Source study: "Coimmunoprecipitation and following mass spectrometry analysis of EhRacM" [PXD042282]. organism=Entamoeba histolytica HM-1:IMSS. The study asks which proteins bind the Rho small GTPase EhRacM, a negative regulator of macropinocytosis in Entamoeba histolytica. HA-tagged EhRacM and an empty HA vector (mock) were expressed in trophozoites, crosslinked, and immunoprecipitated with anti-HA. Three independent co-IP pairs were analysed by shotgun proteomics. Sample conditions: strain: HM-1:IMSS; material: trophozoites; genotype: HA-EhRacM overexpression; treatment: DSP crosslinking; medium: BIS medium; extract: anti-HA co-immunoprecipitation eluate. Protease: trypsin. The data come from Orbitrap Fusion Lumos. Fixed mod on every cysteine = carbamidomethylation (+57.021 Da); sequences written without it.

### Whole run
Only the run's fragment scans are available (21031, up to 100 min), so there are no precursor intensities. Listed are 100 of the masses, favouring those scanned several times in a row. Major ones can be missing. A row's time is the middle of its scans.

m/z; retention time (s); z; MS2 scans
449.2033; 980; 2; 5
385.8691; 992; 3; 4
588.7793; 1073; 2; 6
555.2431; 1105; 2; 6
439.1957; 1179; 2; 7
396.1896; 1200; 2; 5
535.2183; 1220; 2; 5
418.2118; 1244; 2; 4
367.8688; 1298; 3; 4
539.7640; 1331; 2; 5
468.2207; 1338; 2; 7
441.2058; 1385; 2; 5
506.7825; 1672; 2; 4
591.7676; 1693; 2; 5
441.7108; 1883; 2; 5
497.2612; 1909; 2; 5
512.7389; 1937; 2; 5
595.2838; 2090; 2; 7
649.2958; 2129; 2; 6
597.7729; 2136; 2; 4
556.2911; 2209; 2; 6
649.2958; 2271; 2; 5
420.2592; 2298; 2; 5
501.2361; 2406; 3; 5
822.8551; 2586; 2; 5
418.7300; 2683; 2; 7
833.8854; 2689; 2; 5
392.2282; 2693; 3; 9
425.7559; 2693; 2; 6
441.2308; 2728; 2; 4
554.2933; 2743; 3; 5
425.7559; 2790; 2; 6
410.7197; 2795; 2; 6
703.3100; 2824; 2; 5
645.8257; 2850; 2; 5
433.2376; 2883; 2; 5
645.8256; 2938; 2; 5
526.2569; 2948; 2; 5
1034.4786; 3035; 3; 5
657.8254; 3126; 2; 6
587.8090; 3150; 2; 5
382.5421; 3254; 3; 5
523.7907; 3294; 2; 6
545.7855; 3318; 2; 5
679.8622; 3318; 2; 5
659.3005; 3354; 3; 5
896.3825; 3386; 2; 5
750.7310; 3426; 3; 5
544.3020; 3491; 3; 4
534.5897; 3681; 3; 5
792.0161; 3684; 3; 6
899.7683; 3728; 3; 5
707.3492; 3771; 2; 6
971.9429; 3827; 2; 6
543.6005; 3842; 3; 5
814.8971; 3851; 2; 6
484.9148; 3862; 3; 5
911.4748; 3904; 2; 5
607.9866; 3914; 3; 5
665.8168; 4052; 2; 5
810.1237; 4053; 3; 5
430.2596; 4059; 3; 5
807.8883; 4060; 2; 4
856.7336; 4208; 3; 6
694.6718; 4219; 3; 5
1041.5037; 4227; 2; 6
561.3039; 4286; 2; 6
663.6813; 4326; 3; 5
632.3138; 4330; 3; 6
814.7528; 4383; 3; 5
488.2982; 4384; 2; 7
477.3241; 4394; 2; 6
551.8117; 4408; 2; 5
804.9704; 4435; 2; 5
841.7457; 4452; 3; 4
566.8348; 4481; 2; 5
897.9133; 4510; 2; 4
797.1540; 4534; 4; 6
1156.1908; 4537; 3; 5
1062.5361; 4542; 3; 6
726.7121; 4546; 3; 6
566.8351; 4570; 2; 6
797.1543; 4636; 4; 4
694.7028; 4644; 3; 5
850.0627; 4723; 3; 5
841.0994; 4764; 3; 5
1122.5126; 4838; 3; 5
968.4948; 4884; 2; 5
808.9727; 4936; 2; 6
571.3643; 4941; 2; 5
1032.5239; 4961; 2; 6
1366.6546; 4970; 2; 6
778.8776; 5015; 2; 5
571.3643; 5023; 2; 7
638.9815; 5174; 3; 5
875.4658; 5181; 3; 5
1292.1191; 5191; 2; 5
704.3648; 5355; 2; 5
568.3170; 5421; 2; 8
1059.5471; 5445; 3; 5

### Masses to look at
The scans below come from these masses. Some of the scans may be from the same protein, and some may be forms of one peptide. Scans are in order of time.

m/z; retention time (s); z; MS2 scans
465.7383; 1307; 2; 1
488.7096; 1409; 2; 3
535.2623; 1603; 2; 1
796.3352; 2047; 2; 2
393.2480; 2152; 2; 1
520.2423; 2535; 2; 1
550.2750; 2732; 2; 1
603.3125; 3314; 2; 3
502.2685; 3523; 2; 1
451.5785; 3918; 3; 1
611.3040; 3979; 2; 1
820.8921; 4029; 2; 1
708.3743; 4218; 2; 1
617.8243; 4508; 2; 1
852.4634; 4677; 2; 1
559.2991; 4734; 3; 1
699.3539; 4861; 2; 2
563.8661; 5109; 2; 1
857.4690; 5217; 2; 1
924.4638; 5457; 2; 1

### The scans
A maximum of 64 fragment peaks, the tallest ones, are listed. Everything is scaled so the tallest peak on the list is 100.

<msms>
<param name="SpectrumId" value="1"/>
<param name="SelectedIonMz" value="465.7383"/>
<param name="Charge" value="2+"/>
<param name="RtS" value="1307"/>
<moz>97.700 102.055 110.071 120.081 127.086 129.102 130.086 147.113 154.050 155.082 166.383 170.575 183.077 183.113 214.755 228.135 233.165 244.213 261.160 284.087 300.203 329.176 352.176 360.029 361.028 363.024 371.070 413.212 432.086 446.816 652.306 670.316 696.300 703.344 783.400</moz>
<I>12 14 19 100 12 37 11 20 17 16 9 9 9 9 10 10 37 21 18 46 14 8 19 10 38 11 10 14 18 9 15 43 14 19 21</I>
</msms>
Peptide: FLEQHEK
Confidence in the match: 70%
Other candidates: none close
What each peak is: Imm-E = 102.055; Imm-H = 110.071; Imm-F = 120.081; y1-H2O = 129.102; y1-NH3 = 130.086; y1 = 147.113; a2 = 233.165; b2 = 261.160; y3 = 413.212; y5-H2O = 652.306; y5 = 670.316; y6 = 783.400

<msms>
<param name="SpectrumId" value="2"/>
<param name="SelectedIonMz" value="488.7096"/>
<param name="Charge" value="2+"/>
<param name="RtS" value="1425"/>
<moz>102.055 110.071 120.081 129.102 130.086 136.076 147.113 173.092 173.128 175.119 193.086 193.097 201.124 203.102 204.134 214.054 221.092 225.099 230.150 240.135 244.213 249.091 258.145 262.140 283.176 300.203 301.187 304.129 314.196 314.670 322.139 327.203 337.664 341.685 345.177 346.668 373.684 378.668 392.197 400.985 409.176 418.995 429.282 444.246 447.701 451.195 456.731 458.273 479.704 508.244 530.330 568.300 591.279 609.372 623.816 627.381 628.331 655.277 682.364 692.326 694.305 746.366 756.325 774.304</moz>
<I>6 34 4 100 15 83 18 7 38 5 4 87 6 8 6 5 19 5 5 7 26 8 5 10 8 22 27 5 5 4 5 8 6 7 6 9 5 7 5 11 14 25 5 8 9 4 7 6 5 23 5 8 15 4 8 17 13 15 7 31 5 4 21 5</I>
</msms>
Peptide: GYTM[Oxidation]VM[Oxidation]DK
Confidence in the match: 99%
Other candidates: none close
What each peak is: y1-H2O = 129.102; y1-NH3 = 130.086; Imm-Y = 136.076; y1 = 147.113; a2 = 193.097; b2 = 221.092; y2 = 262.140; b3-H2O = 304.129; b3 = 322.139; y3-CH4SO = 345.177; y6-CH4SO 2+ = 346.668; y6 2+ = 378.668; y3 = 409.176; y4-CH4SO = 444.246; y7-H2O 2+ = 451.195; parent-H2O 2+ = 479.704; y4 = 508.244; y5-CH4SO = 591.279; y5 = 655.277; y6-CH4SO = 692.326; y6 = 756.325

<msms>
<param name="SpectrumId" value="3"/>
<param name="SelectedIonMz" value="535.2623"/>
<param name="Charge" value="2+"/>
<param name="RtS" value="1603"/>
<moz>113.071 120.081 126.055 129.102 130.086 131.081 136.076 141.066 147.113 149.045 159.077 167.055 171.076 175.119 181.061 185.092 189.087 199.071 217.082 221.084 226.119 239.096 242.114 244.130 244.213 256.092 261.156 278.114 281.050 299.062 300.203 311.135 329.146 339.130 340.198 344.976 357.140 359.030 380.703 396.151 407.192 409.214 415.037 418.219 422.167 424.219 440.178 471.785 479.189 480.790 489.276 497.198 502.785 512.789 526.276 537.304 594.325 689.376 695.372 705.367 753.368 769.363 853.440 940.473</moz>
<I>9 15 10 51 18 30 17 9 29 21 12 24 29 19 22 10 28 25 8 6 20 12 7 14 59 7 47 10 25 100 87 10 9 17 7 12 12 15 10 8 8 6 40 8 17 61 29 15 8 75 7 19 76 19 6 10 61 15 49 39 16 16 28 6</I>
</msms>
Peptide: ESGTTGIYNK
Confidence in the match: 99%
Other candidates: none close
What each peak is: y1-H2O = 129.102; y1-NH3 = 130.086; Imm-Y = 136.076; y1 = 147.113; a2 = 189.087; b2-H2O = 199.071; b2 = 217.082; y2-NH3 = 244.130; b3-H2O = 256.092; y2 = 261.156; b4-H2O = 357.140; y3-NH3 = 407.192; y8-H2O 2+ = 418.219; y3 = 424.219; y4 = 537.304; y5 = 594.325; y6 = 695.372; y8 = 853.440; y9 = 940.473

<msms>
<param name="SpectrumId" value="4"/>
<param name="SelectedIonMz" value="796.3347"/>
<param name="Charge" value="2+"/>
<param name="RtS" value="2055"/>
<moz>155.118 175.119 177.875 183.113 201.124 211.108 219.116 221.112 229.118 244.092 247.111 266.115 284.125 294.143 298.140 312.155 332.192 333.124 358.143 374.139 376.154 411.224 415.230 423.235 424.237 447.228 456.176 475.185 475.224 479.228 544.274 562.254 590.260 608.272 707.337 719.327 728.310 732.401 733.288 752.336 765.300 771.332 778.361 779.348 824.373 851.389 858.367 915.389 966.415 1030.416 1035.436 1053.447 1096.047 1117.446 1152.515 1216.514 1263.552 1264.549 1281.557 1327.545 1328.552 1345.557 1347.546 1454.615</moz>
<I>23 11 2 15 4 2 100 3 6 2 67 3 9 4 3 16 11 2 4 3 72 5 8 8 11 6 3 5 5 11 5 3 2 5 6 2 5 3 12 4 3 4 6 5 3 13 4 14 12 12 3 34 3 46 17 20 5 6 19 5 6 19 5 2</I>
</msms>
Peptide: M[Oxidation]VEVSDGSYEM[Oxidation]GQK
Confidence in the match: 99%
Other candidates: none close
What each peak is: b2-CH4SO = 183.113; int VE-CO = 201.124; int VE-H2O = 211.108; a2 = 219.116; int VE = 229.118; b2 = 247.111; b3-CH4SO = 312.155; y3 = 332.192; int M[Oxidation]GQ = 333.124; b3-H2O = 358.143; b3 = 376.154; b4-CH4SO = 411.224; y4-CH4SO = 415.230; a4 = 447.228; b4 = 475.224; y4 = 479.228; y5-CH4SO = 544.274; b5 = 562.254; y5-H2O = 590.260; y5 = 608.272; y6-CH4SO = 707.337; y6 = 771.332; y8-CH4SO = 851.389; y7 = 858.367; y8 = 915.389; y9-CH4SO = 966.415; y9 = 1030.416; y10-CH4SO = 1053.447; y10 = 1117.446; y11-CH4SO = 1152.515; y11 = 1216.514; y12-CH4SO = 1281.557; y12-H2O = 1327.545; y12-H2O isotope = 1328.552; y12 = 1345.557

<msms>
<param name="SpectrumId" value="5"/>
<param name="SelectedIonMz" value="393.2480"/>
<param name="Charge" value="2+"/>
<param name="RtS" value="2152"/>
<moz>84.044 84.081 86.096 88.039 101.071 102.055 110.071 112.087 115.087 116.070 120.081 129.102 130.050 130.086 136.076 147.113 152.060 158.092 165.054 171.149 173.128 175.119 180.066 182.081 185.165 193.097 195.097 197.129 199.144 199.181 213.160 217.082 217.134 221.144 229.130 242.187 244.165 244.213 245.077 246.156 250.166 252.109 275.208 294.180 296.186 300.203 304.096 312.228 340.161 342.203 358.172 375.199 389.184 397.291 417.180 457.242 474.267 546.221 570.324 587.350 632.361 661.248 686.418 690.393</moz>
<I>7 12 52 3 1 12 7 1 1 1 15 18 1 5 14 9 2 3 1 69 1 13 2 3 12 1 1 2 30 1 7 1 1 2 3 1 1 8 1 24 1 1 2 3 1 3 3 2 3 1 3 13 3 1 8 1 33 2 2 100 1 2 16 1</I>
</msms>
Peptide: VVIVEAR
Confidence in the match: 99%
Other candidates: none close
What each peak is: Imm-E-H2O = 84.044; Imm-L/I = 86.096; Imm-E = 102.055; Imm-R-NH3 = 112.087; y1-NH3 = 158.092; a2 = 171.149; y1 = 175.119; int VI-CO = 185.165; b2 = 199.144; int VI = 213.160; y2-NH3 = 229.130; y2 = 246.156; y5 2+ = 294.180; b3 = 312.228; int IVE = 342.203; y3-NH3 = 358.172; y3 = 375.199; y4-NH3 = 457.242; y4 = 474.267; y5-NH3 = 570.324; y5 = 587.350; y6 = 686.418

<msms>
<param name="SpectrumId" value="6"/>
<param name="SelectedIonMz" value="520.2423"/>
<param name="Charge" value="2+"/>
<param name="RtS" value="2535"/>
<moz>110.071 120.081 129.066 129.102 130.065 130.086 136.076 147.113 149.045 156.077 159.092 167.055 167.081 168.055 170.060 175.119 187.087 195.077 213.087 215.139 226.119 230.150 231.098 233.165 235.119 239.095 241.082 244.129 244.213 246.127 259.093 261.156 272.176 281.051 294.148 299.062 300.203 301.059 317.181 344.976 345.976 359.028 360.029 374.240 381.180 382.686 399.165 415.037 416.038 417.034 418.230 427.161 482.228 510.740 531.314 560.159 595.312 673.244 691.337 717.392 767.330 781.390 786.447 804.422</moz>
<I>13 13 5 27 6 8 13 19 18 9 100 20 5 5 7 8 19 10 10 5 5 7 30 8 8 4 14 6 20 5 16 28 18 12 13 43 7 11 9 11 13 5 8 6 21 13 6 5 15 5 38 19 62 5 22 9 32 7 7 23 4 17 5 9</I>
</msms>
Peptide: EEWITSM[Oxidation]K
Confidence in the match: 99%
Other candidates: none close
What each peak is: y1-H2O = 129.102; y1-NH3 = 130.086; y1 = 147.113; Imm-W = 159.092; y2-CH4SO = 230.150; a2 = 231.098; b2-H2O = 241.082; b2 = 259.093; y2 = 294.148; y3-CH4SO = 317.181; y3 = 381.180; y6-NH3 2+ = 382.686; y4-CH4SO = 418.230; b3-H2O = 427.161; y4 = 482.228; y5-CH4SO = 531.314; y5 = 595.312; y6-CH4SO = 717.392; y6 = 781.390

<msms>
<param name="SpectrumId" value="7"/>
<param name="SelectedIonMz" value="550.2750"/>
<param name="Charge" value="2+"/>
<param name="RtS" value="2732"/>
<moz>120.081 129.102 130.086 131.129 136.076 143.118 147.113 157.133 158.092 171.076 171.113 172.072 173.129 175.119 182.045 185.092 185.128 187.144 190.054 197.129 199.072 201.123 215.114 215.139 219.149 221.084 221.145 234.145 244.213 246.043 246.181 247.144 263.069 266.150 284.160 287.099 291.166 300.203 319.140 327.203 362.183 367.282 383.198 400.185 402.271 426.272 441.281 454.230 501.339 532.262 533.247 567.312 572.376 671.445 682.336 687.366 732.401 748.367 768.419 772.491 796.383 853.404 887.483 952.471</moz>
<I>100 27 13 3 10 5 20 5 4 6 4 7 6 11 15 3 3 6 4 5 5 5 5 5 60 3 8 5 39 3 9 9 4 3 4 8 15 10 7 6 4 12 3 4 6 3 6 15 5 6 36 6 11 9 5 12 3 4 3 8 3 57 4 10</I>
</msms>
Peptide: FVGNDLYGSK
Confidence in the match: 99%
Other candidates: none close
What each peak is: Imm-F = 120.081; y1-H2O = 129.102; y1-NH3 = 130.086; Imm-Y = 136.076; y1 = 147.113; int GN = 172.072; a2 = 219.149; y2 = 234.145; b2 = 247.144; y5 2+ = 284.160; int GND = 287.099; y3 = 291.166; int GNDL = 400.185; y4 = 454.230; y5 = 567.312; y6 = 682.336; y7 = 796.383; y8 = 853.404; y9 = 952.471

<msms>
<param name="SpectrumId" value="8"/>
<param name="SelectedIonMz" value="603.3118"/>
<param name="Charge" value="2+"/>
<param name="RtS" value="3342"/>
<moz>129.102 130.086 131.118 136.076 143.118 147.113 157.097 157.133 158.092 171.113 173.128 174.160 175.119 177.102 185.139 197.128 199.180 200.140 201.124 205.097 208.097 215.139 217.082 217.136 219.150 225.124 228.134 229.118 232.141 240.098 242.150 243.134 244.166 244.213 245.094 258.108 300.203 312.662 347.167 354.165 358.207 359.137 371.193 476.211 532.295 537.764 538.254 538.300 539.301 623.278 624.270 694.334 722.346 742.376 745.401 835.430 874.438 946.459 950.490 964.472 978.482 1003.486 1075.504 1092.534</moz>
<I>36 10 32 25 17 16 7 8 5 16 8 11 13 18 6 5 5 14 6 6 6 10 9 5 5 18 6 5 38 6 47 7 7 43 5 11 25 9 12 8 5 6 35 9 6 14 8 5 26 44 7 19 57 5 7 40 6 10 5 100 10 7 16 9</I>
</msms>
Peptide: LQEEVNKMSK
Confidence in the match: 60%
Other candidates: none close
What each peak is: y1-H2O = 129.102; y1-NH3 = 130.086; y1 = 147.113; b2-NH3 = 225.124; b2 = 242.150; b3-NH3 = 354.165; b3 = 371.193; y9-H2O 2+ = 537.764; y9-NH3 2+ = 538.254; y7 = 835.430; y8-H2O = 946.459; y8 = 964.472; y9-NH3 = 1075.504; y9 = 1092.534

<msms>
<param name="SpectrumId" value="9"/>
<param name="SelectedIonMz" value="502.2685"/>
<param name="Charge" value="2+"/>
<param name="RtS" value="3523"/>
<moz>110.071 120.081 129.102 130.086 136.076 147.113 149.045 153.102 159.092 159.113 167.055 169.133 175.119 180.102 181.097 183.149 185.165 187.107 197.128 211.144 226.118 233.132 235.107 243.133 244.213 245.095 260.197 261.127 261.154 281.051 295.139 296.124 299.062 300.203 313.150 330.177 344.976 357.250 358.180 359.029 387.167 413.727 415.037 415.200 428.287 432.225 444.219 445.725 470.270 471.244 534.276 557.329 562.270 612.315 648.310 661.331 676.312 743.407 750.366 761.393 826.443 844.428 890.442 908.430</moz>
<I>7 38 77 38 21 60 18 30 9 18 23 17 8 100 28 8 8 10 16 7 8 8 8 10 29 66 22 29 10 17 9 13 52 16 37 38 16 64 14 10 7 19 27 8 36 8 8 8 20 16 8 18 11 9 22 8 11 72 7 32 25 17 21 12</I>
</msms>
Peptide: IM[Oxidation]WEAPLK
Confidence in the match: 99%
Other candidates: none close
What each peak is: y1-H2O = 129.102; y1-NH3 = 130.086; y1 = 147.113; Imm-W = 159.092; b2-CH4SO = 197.128; a2 = 233.132; y2 = 260.197; b2 = 261.127; y3 = 357.250; int WEA = 387.167; y7-CH4SO 2+ = 413.727; y4 = 428.287; y7 2+ = 445.725; parent-CH4SO 2+ = 470.270; y5 = 557.329; y6 = 743.407; y7-CH4SO = 826.443; y7 = 890.442

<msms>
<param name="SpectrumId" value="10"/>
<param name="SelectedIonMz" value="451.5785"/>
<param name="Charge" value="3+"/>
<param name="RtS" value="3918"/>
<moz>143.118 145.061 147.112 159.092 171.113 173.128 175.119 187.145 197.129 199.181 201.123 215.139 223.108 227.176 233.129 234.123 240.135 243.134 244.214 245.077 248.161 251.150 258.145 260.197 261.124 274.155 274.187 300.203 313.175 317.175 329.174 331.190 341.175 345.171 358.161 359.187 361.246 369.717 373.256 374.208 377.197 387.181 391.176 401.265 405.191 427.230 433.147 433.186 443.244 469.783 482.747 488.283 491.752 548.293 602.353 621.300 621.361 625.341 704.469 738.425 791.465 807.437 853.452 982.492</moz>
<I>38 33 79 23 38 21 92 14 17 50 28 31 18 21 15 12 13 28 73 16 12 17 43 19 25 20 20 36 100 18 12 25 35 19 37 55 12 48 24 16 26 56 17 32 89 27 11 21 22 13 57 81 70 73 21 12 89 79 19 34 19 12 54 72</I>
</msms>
Peptide: SGLIEDLHDVVR
Confidence in the match: 99%
Other candidates: none close
What each peak is: int GL-CO = 143.118; b2 = 145.061; int GL = 171.113; y1 = 175.119; int LI-CO = 199.181; int IE-CO = 215.139; int LI = 227.176; b3-H2O = 240.135; int IE = 243.134; int ED = 245.077; int LH = 251.150; b3 = 258.145; y2 = 274.187; y5 2+ = 313.175; int IED = 358.161; y6 2+ = 369.717; y3 = 373.256; y7 2+ = 427.230; y8-H2O 2+ = 482.747; y4 = 488.283; y8 2+ = 491.752; y9 2+ = 548.293; y5 = 625.341; y6 = 738.425; y7 = 853.452; y8 = 982.492

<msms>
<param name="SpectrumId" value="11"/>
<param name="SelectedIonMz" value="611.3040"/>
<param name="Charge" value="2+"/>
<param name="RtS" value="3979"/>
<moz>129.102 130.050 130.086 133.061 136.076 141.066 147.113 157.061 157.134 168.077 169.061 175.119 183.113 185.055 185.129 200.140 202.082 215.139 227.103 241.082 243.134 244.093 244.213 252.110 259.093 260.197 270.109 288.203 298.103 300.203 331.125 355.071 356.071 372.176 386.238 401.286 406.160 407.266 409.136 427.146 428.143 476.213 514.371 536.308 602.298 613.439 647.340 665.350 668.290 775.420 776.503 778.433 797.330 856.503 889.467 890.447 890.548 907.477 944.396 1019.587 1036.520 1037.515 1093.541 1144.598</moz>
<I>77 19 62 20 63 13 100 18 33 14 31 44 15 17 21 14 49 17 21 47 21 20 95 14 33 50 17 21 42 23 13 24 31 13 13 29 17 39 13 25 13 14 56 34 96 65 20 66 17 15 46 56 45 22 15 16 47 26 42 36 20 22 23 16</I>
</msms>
Peptide: QGEELEEFLK
Confidence in the match: 99%
Other candidates: none close
What each peak is: y1-H2O = 129.102; y1-NH3 = 130.086; y1 = 147.113; b2-H2O = 168.077; b2-NH3 = 169.061; int EL-CO = 215.139; int EE-H2O = 241.082; int EL = 243.134; int EE = 259.093; y2 = 260.197; b3-NH3 = 298.103; int EEL = 372.176; int EEF = 406.160; y3 = 407.266; b4-NH3 = 427.146; y4 = 536.308; parent-H2O 2+ = 602.298; y5-H2O = 647.340; y5 = 665.350; b6-H2O = 668.290; y6 = 778.433; b7-H2O = 797.330; y7-H2O = 889.467; y7-NH3 = 890.447; y7 = 907.477; b8-H2O = 944.396; y8 = 1036.520; y8 isotope = 1037.515; y9 = 1093.541
Apparently also in the isolation window: SNENYVLLLR (2+), giving y1 = 175.119; b2 = 202.082; y2 = 288.203; b3 = 331.125; y3 = 401.286; y4 = 514.371; y5 = 613.439; y6 = 776.503; y7 = 890.548; y8 = 1019.587

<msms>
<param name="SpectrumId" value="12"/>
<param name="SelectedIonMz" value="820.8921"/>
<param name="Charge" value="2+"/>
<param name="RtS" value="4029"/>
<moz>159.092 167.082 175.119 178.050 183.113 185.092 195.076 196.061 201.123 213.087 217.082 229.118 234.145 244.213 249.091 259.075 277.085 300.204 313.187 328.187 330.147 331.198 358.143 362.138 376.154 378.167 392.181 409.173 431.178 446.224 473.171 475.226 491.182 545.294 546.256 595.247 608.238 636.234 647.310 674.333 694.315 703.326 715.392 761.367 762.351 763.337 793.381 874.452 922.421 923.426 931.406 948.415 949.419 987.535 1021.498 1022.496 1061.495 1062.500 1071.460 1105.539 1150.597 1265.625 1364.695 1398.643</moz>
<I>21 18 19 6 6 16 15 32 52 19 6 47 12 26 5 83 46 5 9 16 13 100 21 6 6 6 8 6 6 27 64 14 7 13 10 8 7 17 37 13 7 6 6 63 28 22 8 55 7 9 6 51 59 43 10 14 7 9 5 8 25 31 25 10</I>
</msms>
Peptide: EM[Oxidation]VDYLISEVDPSK
Confidence in the match: 99%
Other candidates: none close
What each peak is: int PS-H2O = 167.082; int IS-H2O = 183.113; int PS = 185.092; int IS = 201.123; b2-CH4SO = 213.087; int SE = 217.082; y2 = 234.145; a2 = 249.091; b2-H2O = 259.075; b2 = 277.085; y3-H2O = 313.187; y3 = 331.198; b3-H2O = 358.143; int M[Oxidation]VD = 362.138; b3 = 376.154; int VDY = 378.167; int DYL = 392.181; int SEVD = 431.178; y4 = 446.224; b4-H2O = 473.171; b4 = 491.182; y5 = 545.294; b5-H2O = 636.234; y6 = 674.333; b6-CH4SO = 703.326; y7 = 761.367; y8 = 874.452; y9 = 987.535; y10 = 1150.597; y11 = 1265.625; y12 = 1364.695
Apparently also in the isolation window: DLVVDNHEVTM[Oxidation]QIWDTAGNER (3+), giving y1 = 175.119; b2 = 229.118; b3 = 328.187; y4 = 475.226; y6 = 647.310; b7 = 793.381; b8 = 922.421; y8 = 948.415; b9 = 1021.498; y9 = 1061.495

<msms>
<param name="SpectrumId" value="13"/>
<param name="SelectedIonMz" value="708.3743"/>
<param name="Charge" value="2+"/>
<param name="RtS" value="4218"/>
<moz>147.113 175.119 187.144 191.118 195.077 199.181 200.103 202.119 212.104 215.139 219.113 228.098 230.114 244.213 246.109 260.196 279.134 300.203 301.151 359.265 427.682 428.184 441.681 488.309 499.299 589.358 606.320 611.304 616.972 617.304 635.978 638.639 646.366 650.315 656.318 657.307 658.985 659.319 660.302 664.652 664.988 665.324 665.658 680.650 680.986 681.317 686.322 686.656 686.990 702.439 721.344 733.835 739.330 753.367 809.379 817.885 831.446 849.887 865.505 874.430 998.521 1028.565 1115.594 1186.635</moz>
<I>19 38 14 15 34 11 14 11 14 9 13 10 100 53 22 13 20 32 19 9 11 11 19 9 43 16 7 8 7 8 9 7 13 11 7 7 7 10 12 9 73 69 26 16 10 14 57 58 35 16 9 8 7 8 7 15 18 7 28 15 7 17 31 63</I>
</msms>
Peptide: TQASYYLTEVLK
Confidence in the match: 99%
Other candidates: none close
What each peak is: y1 = 147.113; a2 = 202.119; b2-H2O = 212.104; b2 = 230.114; y2 = 260.196; b3 = 301.151; y3 = 359.265; y4 = 488.309; y5 = 589.358; y6 = 702.439; b7-H2O = 809.379; y7 = 865.505; y8 = 1028.565; y9 = 1115.594; y10 = 1186.635

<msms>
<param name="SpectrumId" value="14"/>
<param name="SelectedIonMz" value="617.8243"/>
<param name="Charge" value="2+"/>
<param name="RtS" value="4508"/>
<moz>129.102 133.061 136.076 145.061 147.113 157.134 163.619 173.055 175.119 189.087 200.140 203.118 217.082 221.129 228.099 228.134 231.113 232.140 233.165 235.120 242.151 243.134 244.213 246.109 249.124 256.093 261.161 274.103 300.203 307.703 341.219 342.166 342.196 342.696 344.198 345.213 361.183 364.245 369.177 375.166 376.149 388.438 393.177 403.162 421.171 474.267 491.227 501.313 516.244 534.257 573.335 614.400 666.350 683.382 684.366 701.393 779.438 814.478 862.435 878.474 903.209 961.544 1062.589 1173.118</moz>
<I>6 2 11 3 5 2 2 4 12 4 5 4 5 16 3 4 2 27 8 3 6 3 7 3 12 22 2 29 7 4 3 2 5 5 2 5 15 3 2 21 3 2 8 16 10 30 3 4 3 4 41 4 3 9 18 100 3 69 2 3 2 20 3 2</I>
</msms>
Peptide: GDTFIQVLEGR
Confidence in the match: 99%
Other candidates: none close
What each peak is: a2 = 145.061; b2 = 173.055; y1 = 175.119; int DT-CO = 189.087; int QV-CO = 200.140; int DT = 217.082; int TF-CO = 221.129; int QV = 228.134; int TF-H2O = 231.113; y2 = 232.140; int FI-CO = 233.165; int IQ = 242.151; int LE = 243.134; a3 = 246.109; int TF = 249.124; b3-H2O = 256.093; int FI = 261.161; b3 = 274.103; int IQV = 341.219; y6-H2O 2+ = 342.196; y3 = 361.183; a4 = 393.177; b4-H2O = 403.162; b4 = 421.171; y4 = 474.267; b5-H2O = 516.244; b5 = 534.257; y5 = 573.335; y6-H2O = 683.382; y6-NH3 = 684.366; y6 = 701.393; y7 = 814.478; y8 = 961.544; y9 = 1062.589

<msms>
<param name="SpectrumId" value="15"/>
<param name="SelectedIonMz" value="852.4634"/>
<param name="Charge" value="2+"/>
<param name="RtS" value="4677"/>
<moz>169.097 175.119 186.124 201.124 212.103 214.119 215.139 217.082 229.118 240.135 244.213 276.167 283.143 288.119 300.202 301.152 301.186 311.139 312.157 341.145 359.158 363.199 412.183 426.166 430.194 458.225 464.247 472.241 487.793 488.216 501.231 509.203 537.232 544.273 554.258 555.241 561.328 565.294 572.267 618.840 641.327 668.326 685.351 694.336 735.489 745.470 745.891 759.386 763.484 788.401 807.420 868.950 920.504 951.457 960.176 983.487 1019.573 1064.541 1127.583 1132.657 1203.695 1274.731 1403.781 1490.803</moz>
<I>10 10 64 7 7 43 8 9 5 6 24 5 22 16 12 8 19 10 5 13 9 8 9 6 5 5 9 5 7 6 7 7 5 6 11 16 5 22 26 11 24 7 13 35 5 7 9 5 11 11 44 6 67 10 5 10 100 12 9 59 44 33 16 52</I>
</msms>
Peptide: NVSEAAIVLLETTSTR
Confidence in the match: 99%
Other candidates: none close
What each peak is: y1 = 175.119; a2 = 186.124; b2 = 214.119; int SE = 217.082; y2 = 276.167; b3-H2O = 283.143; int SEA = 288.119; b3 = 301.152; int SEAA = 359.158; y3 = 363.199; b4-H2O = 412.183; b4 = 430.194; y4 = 464.247; b5 = 501.231; a6 = 544.273; b6-H2O = 554.258; b6-NH3 = 555.241; y5 = 565.294; b6 = 572.267; b7-NH3 = 668.326; b7 = 685.351; y6 = 694.336; y7 = 807.420; y8 = 920.504; y9 = 1019.573; y10 = 1132.657; y11 = 1203.695; y12 = 1274.731; y13 = 1403.781; y14 = 1490.803

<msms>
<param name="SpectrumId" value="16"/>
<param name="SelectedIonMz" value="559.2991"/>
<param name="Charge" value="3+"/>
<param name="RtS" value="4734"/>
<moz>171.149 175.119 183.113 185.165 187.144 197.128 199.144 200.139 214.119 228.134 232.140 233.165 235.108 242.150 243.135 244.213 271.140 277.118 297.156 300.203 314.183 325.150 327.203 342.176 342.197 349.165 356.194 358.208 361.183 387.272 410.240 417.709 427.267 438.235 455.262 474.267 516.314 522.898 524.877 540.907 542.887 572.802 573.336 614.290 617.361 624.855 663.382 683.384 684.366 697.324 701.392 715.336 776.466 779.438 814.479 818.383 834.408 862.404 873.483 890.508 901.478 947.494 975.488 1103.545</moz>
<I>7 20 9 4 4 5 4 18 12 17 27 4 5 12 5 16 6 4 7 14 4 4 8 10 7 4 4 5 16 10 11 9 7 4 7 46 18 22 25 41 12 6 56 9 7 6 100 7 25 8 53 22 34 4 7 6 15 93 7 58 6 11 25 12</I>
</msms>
Against scan 14, the neutral mass is about 441.24 Da heavier. Recurring here: that scan's y1, y2, y3, y4, y5, y6 and y7. Moved by the same mass: scan 14's b2 to 614.290 (b6 here), b3 to 715.336 (b7 here), b4 to 862.404 (b8 here), b5 to 975.488 (b9 here).
Peptide: N[Deamidated]GLRGDTFIQVLEGR
Confidence in the match: 95%
Other candidates: none close
What each peak is: y1 = 175.119; int QV-CO = 200.139; int QV = 228.134; y2 = 232.140; int IQ = 242.150; int LE = 243.135; y6-H2O 2+ = 342.197; b7-H2O 2+ = 349.165; y3 = 361.183; y4 = 474.267; y5 = 573.336; b6 = 614.290; y6-H2O = 683.384; y6-NH3 = 684.366; b7-H2O = 697.324; y6 = 701.392; b7 = 715.336; y7 = 814.479; a8 = 834.408; b8 = 862.404; a9 = 947.494; b9 = 975.488; b10 = 1103.545

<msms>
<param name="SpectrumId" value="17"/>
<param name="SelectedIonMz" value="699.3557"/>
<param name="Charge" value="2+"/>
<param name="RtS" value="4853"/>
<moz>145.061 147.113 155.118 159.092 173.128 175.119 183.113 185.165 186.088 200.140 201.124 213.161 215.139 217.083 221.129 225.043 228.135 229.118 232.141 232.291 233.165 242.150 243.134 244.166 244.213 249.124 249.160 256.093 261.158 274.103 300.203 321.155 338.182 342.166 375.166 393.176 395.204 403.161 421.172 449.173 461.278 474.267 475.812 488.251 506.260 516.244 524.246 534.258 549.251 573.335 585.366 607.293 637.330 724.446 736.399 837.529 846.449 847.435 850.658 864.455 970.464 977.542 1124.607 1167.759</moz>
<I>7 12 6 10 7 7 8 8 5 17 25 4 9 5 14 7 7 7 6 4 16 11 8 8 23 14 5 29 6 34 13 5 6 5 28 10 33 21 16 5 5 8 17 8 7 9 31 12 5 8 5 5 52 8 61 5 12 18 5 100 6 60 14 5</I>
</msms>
Compared with scan 14, this peptide measures about 163.06 Da heavier. Shared peaks include that scan's b3, b4 and b5. Shifted by that mass: scan 14's y1 to 338.182 (y2 here), y2 to 395.204 (y3 here), y3 to 524.246 (y4 here), y4 to 637.330 (y5 here), y5 to 736.399 (y6 here).
Peptide: GDTFIQVLEGRY
Confidence in the match: 99%
Other candidates: none close
What each peak is: a2 = 145.061; int VL-CO = 185.165; int QV-CO = 200.140; int VL = 213.161; int LE-CO = 215.139; int DT = 217.083; int TF-CO = 221.129; int QV = 228.135; int FI-CO = 233.165; int IQ = 242.150; int LE = 243.134; int TF = 249.124; b3-H2O = 256.093; int FI = 261.158; b3 = 274.103; y2-NH3 = 321.155; y2 = 338.182; a4 = 393.176; y3 = 395.204; b4-H2O = 403.161; b4 = 421.172; a5 = 506.260; b5-H2O = 516.244; y4 = 524.246; b5 = 534.258; y5 = 637.330; y6 = 736.399; y7-H2O = 846.449; y7-NH3 = 847.435; y7 = 864.455; y8 = 977.542; y9 = 1124.607

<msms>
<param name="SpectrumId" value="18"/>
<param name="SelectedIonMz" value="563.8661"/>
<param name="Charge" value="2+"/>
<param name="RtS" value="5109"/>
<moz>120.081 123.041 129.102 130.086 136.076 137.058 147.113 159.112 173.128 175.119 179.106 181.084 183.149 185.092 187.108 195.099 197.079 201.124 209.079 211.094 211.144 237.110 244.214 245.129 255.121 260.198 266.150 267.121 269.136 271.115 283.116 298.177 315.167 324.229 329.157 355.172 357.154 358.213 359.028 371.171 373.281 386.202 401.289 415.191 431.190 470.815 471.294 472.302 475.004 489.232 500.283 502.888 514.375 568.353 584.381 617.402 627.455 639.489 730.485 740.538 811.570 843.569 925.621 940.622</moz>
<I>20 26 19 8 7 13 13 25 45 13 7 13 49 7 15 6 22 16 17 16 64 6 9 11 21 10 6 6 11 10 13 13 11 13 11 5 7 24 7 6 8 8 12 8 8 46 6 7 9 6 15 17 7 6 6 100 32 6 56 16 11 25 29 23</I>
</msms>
Peptide: VSPLIPFLLK
Confidence in the match: 99%
Other candidates: none close
What each peak is: Imm-F = 120.081; y1-H2O = 129.102; y1-NH3 = 130.086; y1 = 147.113; a2 = 159.112; b2 = 187.108; y2 = 260.198; b3-H2O = 266.150; int SPL = 298.177; int PLI = 324.229; int IPF = 358.213; y3 = 373.281; y8 2+ = 470.815; int LIPF = 471.294; int PLIPF = 568.353; y5 = 617.402; y6 = 730.485; y7 = 843.569; y8 = 940.622

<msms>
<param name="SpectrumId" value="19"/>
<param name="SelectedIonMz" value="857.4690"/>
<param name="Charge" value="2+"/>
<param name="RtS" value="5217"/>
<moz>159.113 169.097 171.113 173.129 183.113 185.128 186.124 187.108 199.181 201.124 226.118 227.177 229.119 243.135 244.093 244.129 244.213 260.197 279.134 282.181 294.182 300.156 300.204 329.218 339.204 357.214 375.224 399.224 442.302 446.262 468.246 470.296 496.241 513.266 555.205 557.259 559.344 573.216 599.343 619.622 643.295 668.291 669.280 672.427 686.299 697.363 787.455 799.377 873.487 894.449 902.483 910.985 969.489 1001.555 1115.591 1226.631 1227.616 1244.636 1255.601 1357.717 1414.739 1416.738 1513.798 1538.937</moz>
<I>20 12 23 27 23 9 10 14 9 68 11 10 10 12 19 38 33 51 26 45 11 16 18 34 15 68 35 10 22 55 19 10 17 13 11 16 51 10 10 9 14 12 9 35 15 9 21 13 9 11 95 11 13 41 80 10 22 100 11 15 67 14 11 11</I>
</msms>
Peptide: ISVGIENVDDIIADLK
Confidence in the match: 99%
Other candidates: none close
What each peak is: int SV-CO = 159.113; int SV-H2O = 169.097; int GI = 171.113; a2 = 173.129; b2-H2O = 183.113; int IA = 185.128; int SV = 187.108; int II-CO = 199.181; b2 = 201.124; int SVG-H2O = 226.118; int II = 227.177; int DI = 229.119; int IE = 243.135; int EN = 244.093; int SVG = 244.129; y2 = 260.197; b3-H2O = 282.181; int GIE = 300.156; a4 = 329.218; b4-H2O = 339.204; b4 = 357.214; y3 = 375.224; int VGIE = 399.224; a5 = 442.302; y4 = 446.262; b5 = 470.296; y5 = 559.344; b6 = 599.343; y6 = 672.427; y7 = 787.455; y8 = 902.483; y9 = 1001.555; y10 = 1115.591; y11-H2O = 1226.631; y11-NH3 = 1227.616; y11 = 1244.636; y12 = 1357.717; y13 = 1414.739; y14 = 1513.798

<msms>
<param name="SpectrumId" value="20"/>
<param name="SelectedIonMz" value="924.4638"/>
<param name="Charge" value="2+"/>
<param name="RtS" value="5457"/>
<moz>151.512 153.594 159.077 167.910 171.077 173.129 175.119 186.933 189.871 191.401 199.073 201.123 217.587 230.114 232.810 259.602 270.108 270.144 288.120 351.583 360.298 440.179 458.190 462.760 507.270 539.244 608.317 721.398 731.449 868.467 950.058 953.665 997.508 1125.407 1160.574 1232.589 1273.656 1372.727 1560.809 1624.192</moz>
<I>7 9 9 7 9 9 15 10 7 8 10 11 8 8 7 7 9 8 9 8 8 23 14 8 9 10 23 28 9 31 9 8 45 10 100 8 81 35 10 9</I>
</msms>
Peptide: ASESTVLYEFLTNFAR
Confidence in the match: 99%
Other candidates: none close
What each peak is: b2 = 159.077; int TV-CO = 173.129; y1 = 175.119; int TV = 201.123; b3-H2O = 270.108; b3 = 288.120; int YEF = 440.179; b5-H2O = 458.190; y4 = 507.270; y5 = 608.317; y6 = 721.398; y7 = 868.467; y8 = 997.508; y9 = 1160.574; y10 = 1273.656; y11 = 1372.727; y13 = 1560.809

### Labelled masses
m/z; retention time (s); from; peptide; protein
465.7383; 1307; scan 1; FLEQHEK (uncertain); plant cystathionine gamma-synthase (C4MAS9), if the peptide is right
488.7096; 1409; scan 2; GYTM[Oxidation]VM[Oxidation]DK; (2r)-phospho-3-sulfolactate synthase, putative (C4M5W1)
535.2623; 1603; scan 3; ESGTTGIYNK; (2r)-phospho-3-sulfolactate synthase, putative (C4M5W1)
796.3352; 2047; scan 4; M[Oxidation]VEVSDGSYEM[Oxidation]GQK; (2r)-phospho-3-sulfolactate synthase, putative (C4M5W1)
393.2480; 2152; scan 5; VVIVEAR; (2r)-phospho-3-sulfolactate synthase, putative (C4M5W1)
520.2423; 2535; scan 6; EEWITSM[Oxidation]K; (2r)-phospho-3-sulfolactate synthase, putative (C4M5W1)
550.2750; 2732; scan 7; FVGNDLYGSK; Exportin 1 family protein (C4M149)
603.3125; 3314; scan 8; LQEEVNKMSK (uncertain); Saposin B-type domain-containing protein (C4M1J7), if the peptide is right
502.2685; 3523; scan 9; IM[Oxidation]WEAPLK; (2r)-phospho-3-sulfolactate synthase, putative (C4M5W1)
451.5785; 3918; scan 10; SGLIEDLHDVVR; Saposin B-type domain-containing protein (C4M1J7)
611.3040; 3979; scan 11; QGEELEEFLK; Exportin 1 family protein (C4M149)
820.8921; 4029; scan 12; EM[Oxidation]VDYLISEVDPSK; (2r)-phospho-3-sulfolactate synthase, putative (C4M5W1)
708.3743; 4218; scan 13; TQASYYLTEVLK; Exportin 1 family protein (C4M149)
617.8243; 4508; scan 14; GDTFIQVLEGR; (2r)-phospho-3-sulfolactate synthase, putative (C4M5W1)
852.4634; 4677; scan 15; NVSEAAIVLLETTSTR; Exportin 1 family protein (C4M149)
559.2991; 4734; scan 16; N[Deamidated]GLRGDTFIQVLEGR; (2r)-phospho-3-sulfolactate synthase, putative (C4M5W1)
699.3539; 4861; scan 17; GDTFIQVLEGRY; (2r)-phospho-3-sulfolactate synthase, putative (C4M5W1)
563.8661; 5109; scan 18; VSPLIPFLLK; Exportin 1 family protein (C4M149)
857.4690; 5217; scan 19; ISVGIENVDDIIADLK; plant cystathionine gamma-synthase (C4MAS9)
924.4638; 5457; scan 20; ASESTVLYEFLTNFAR; Exportin 1 family protein (C4M149)

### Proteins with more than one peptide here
- Scans 2, 3, 4, 5, 6, 9, 12, 14, 16 and 17: 10 peptides of (2r)-phospho-3-sulfolactate synthase, putative (EHI_026480, C4M5W1). These scans cover residues 22-29, 107-120, 152-159, 168-184, 191-212 and 244-259 of its 259 residues.
- Scans 7, 11, 13, 15, 18 and 20: 6 peptides of Exportin 1 family protein (EHI_107080, C4M149). These scans cover residues 22-33, 214-223, 330-345, 347-362, 379-388 and 500-509 of its 884 residues.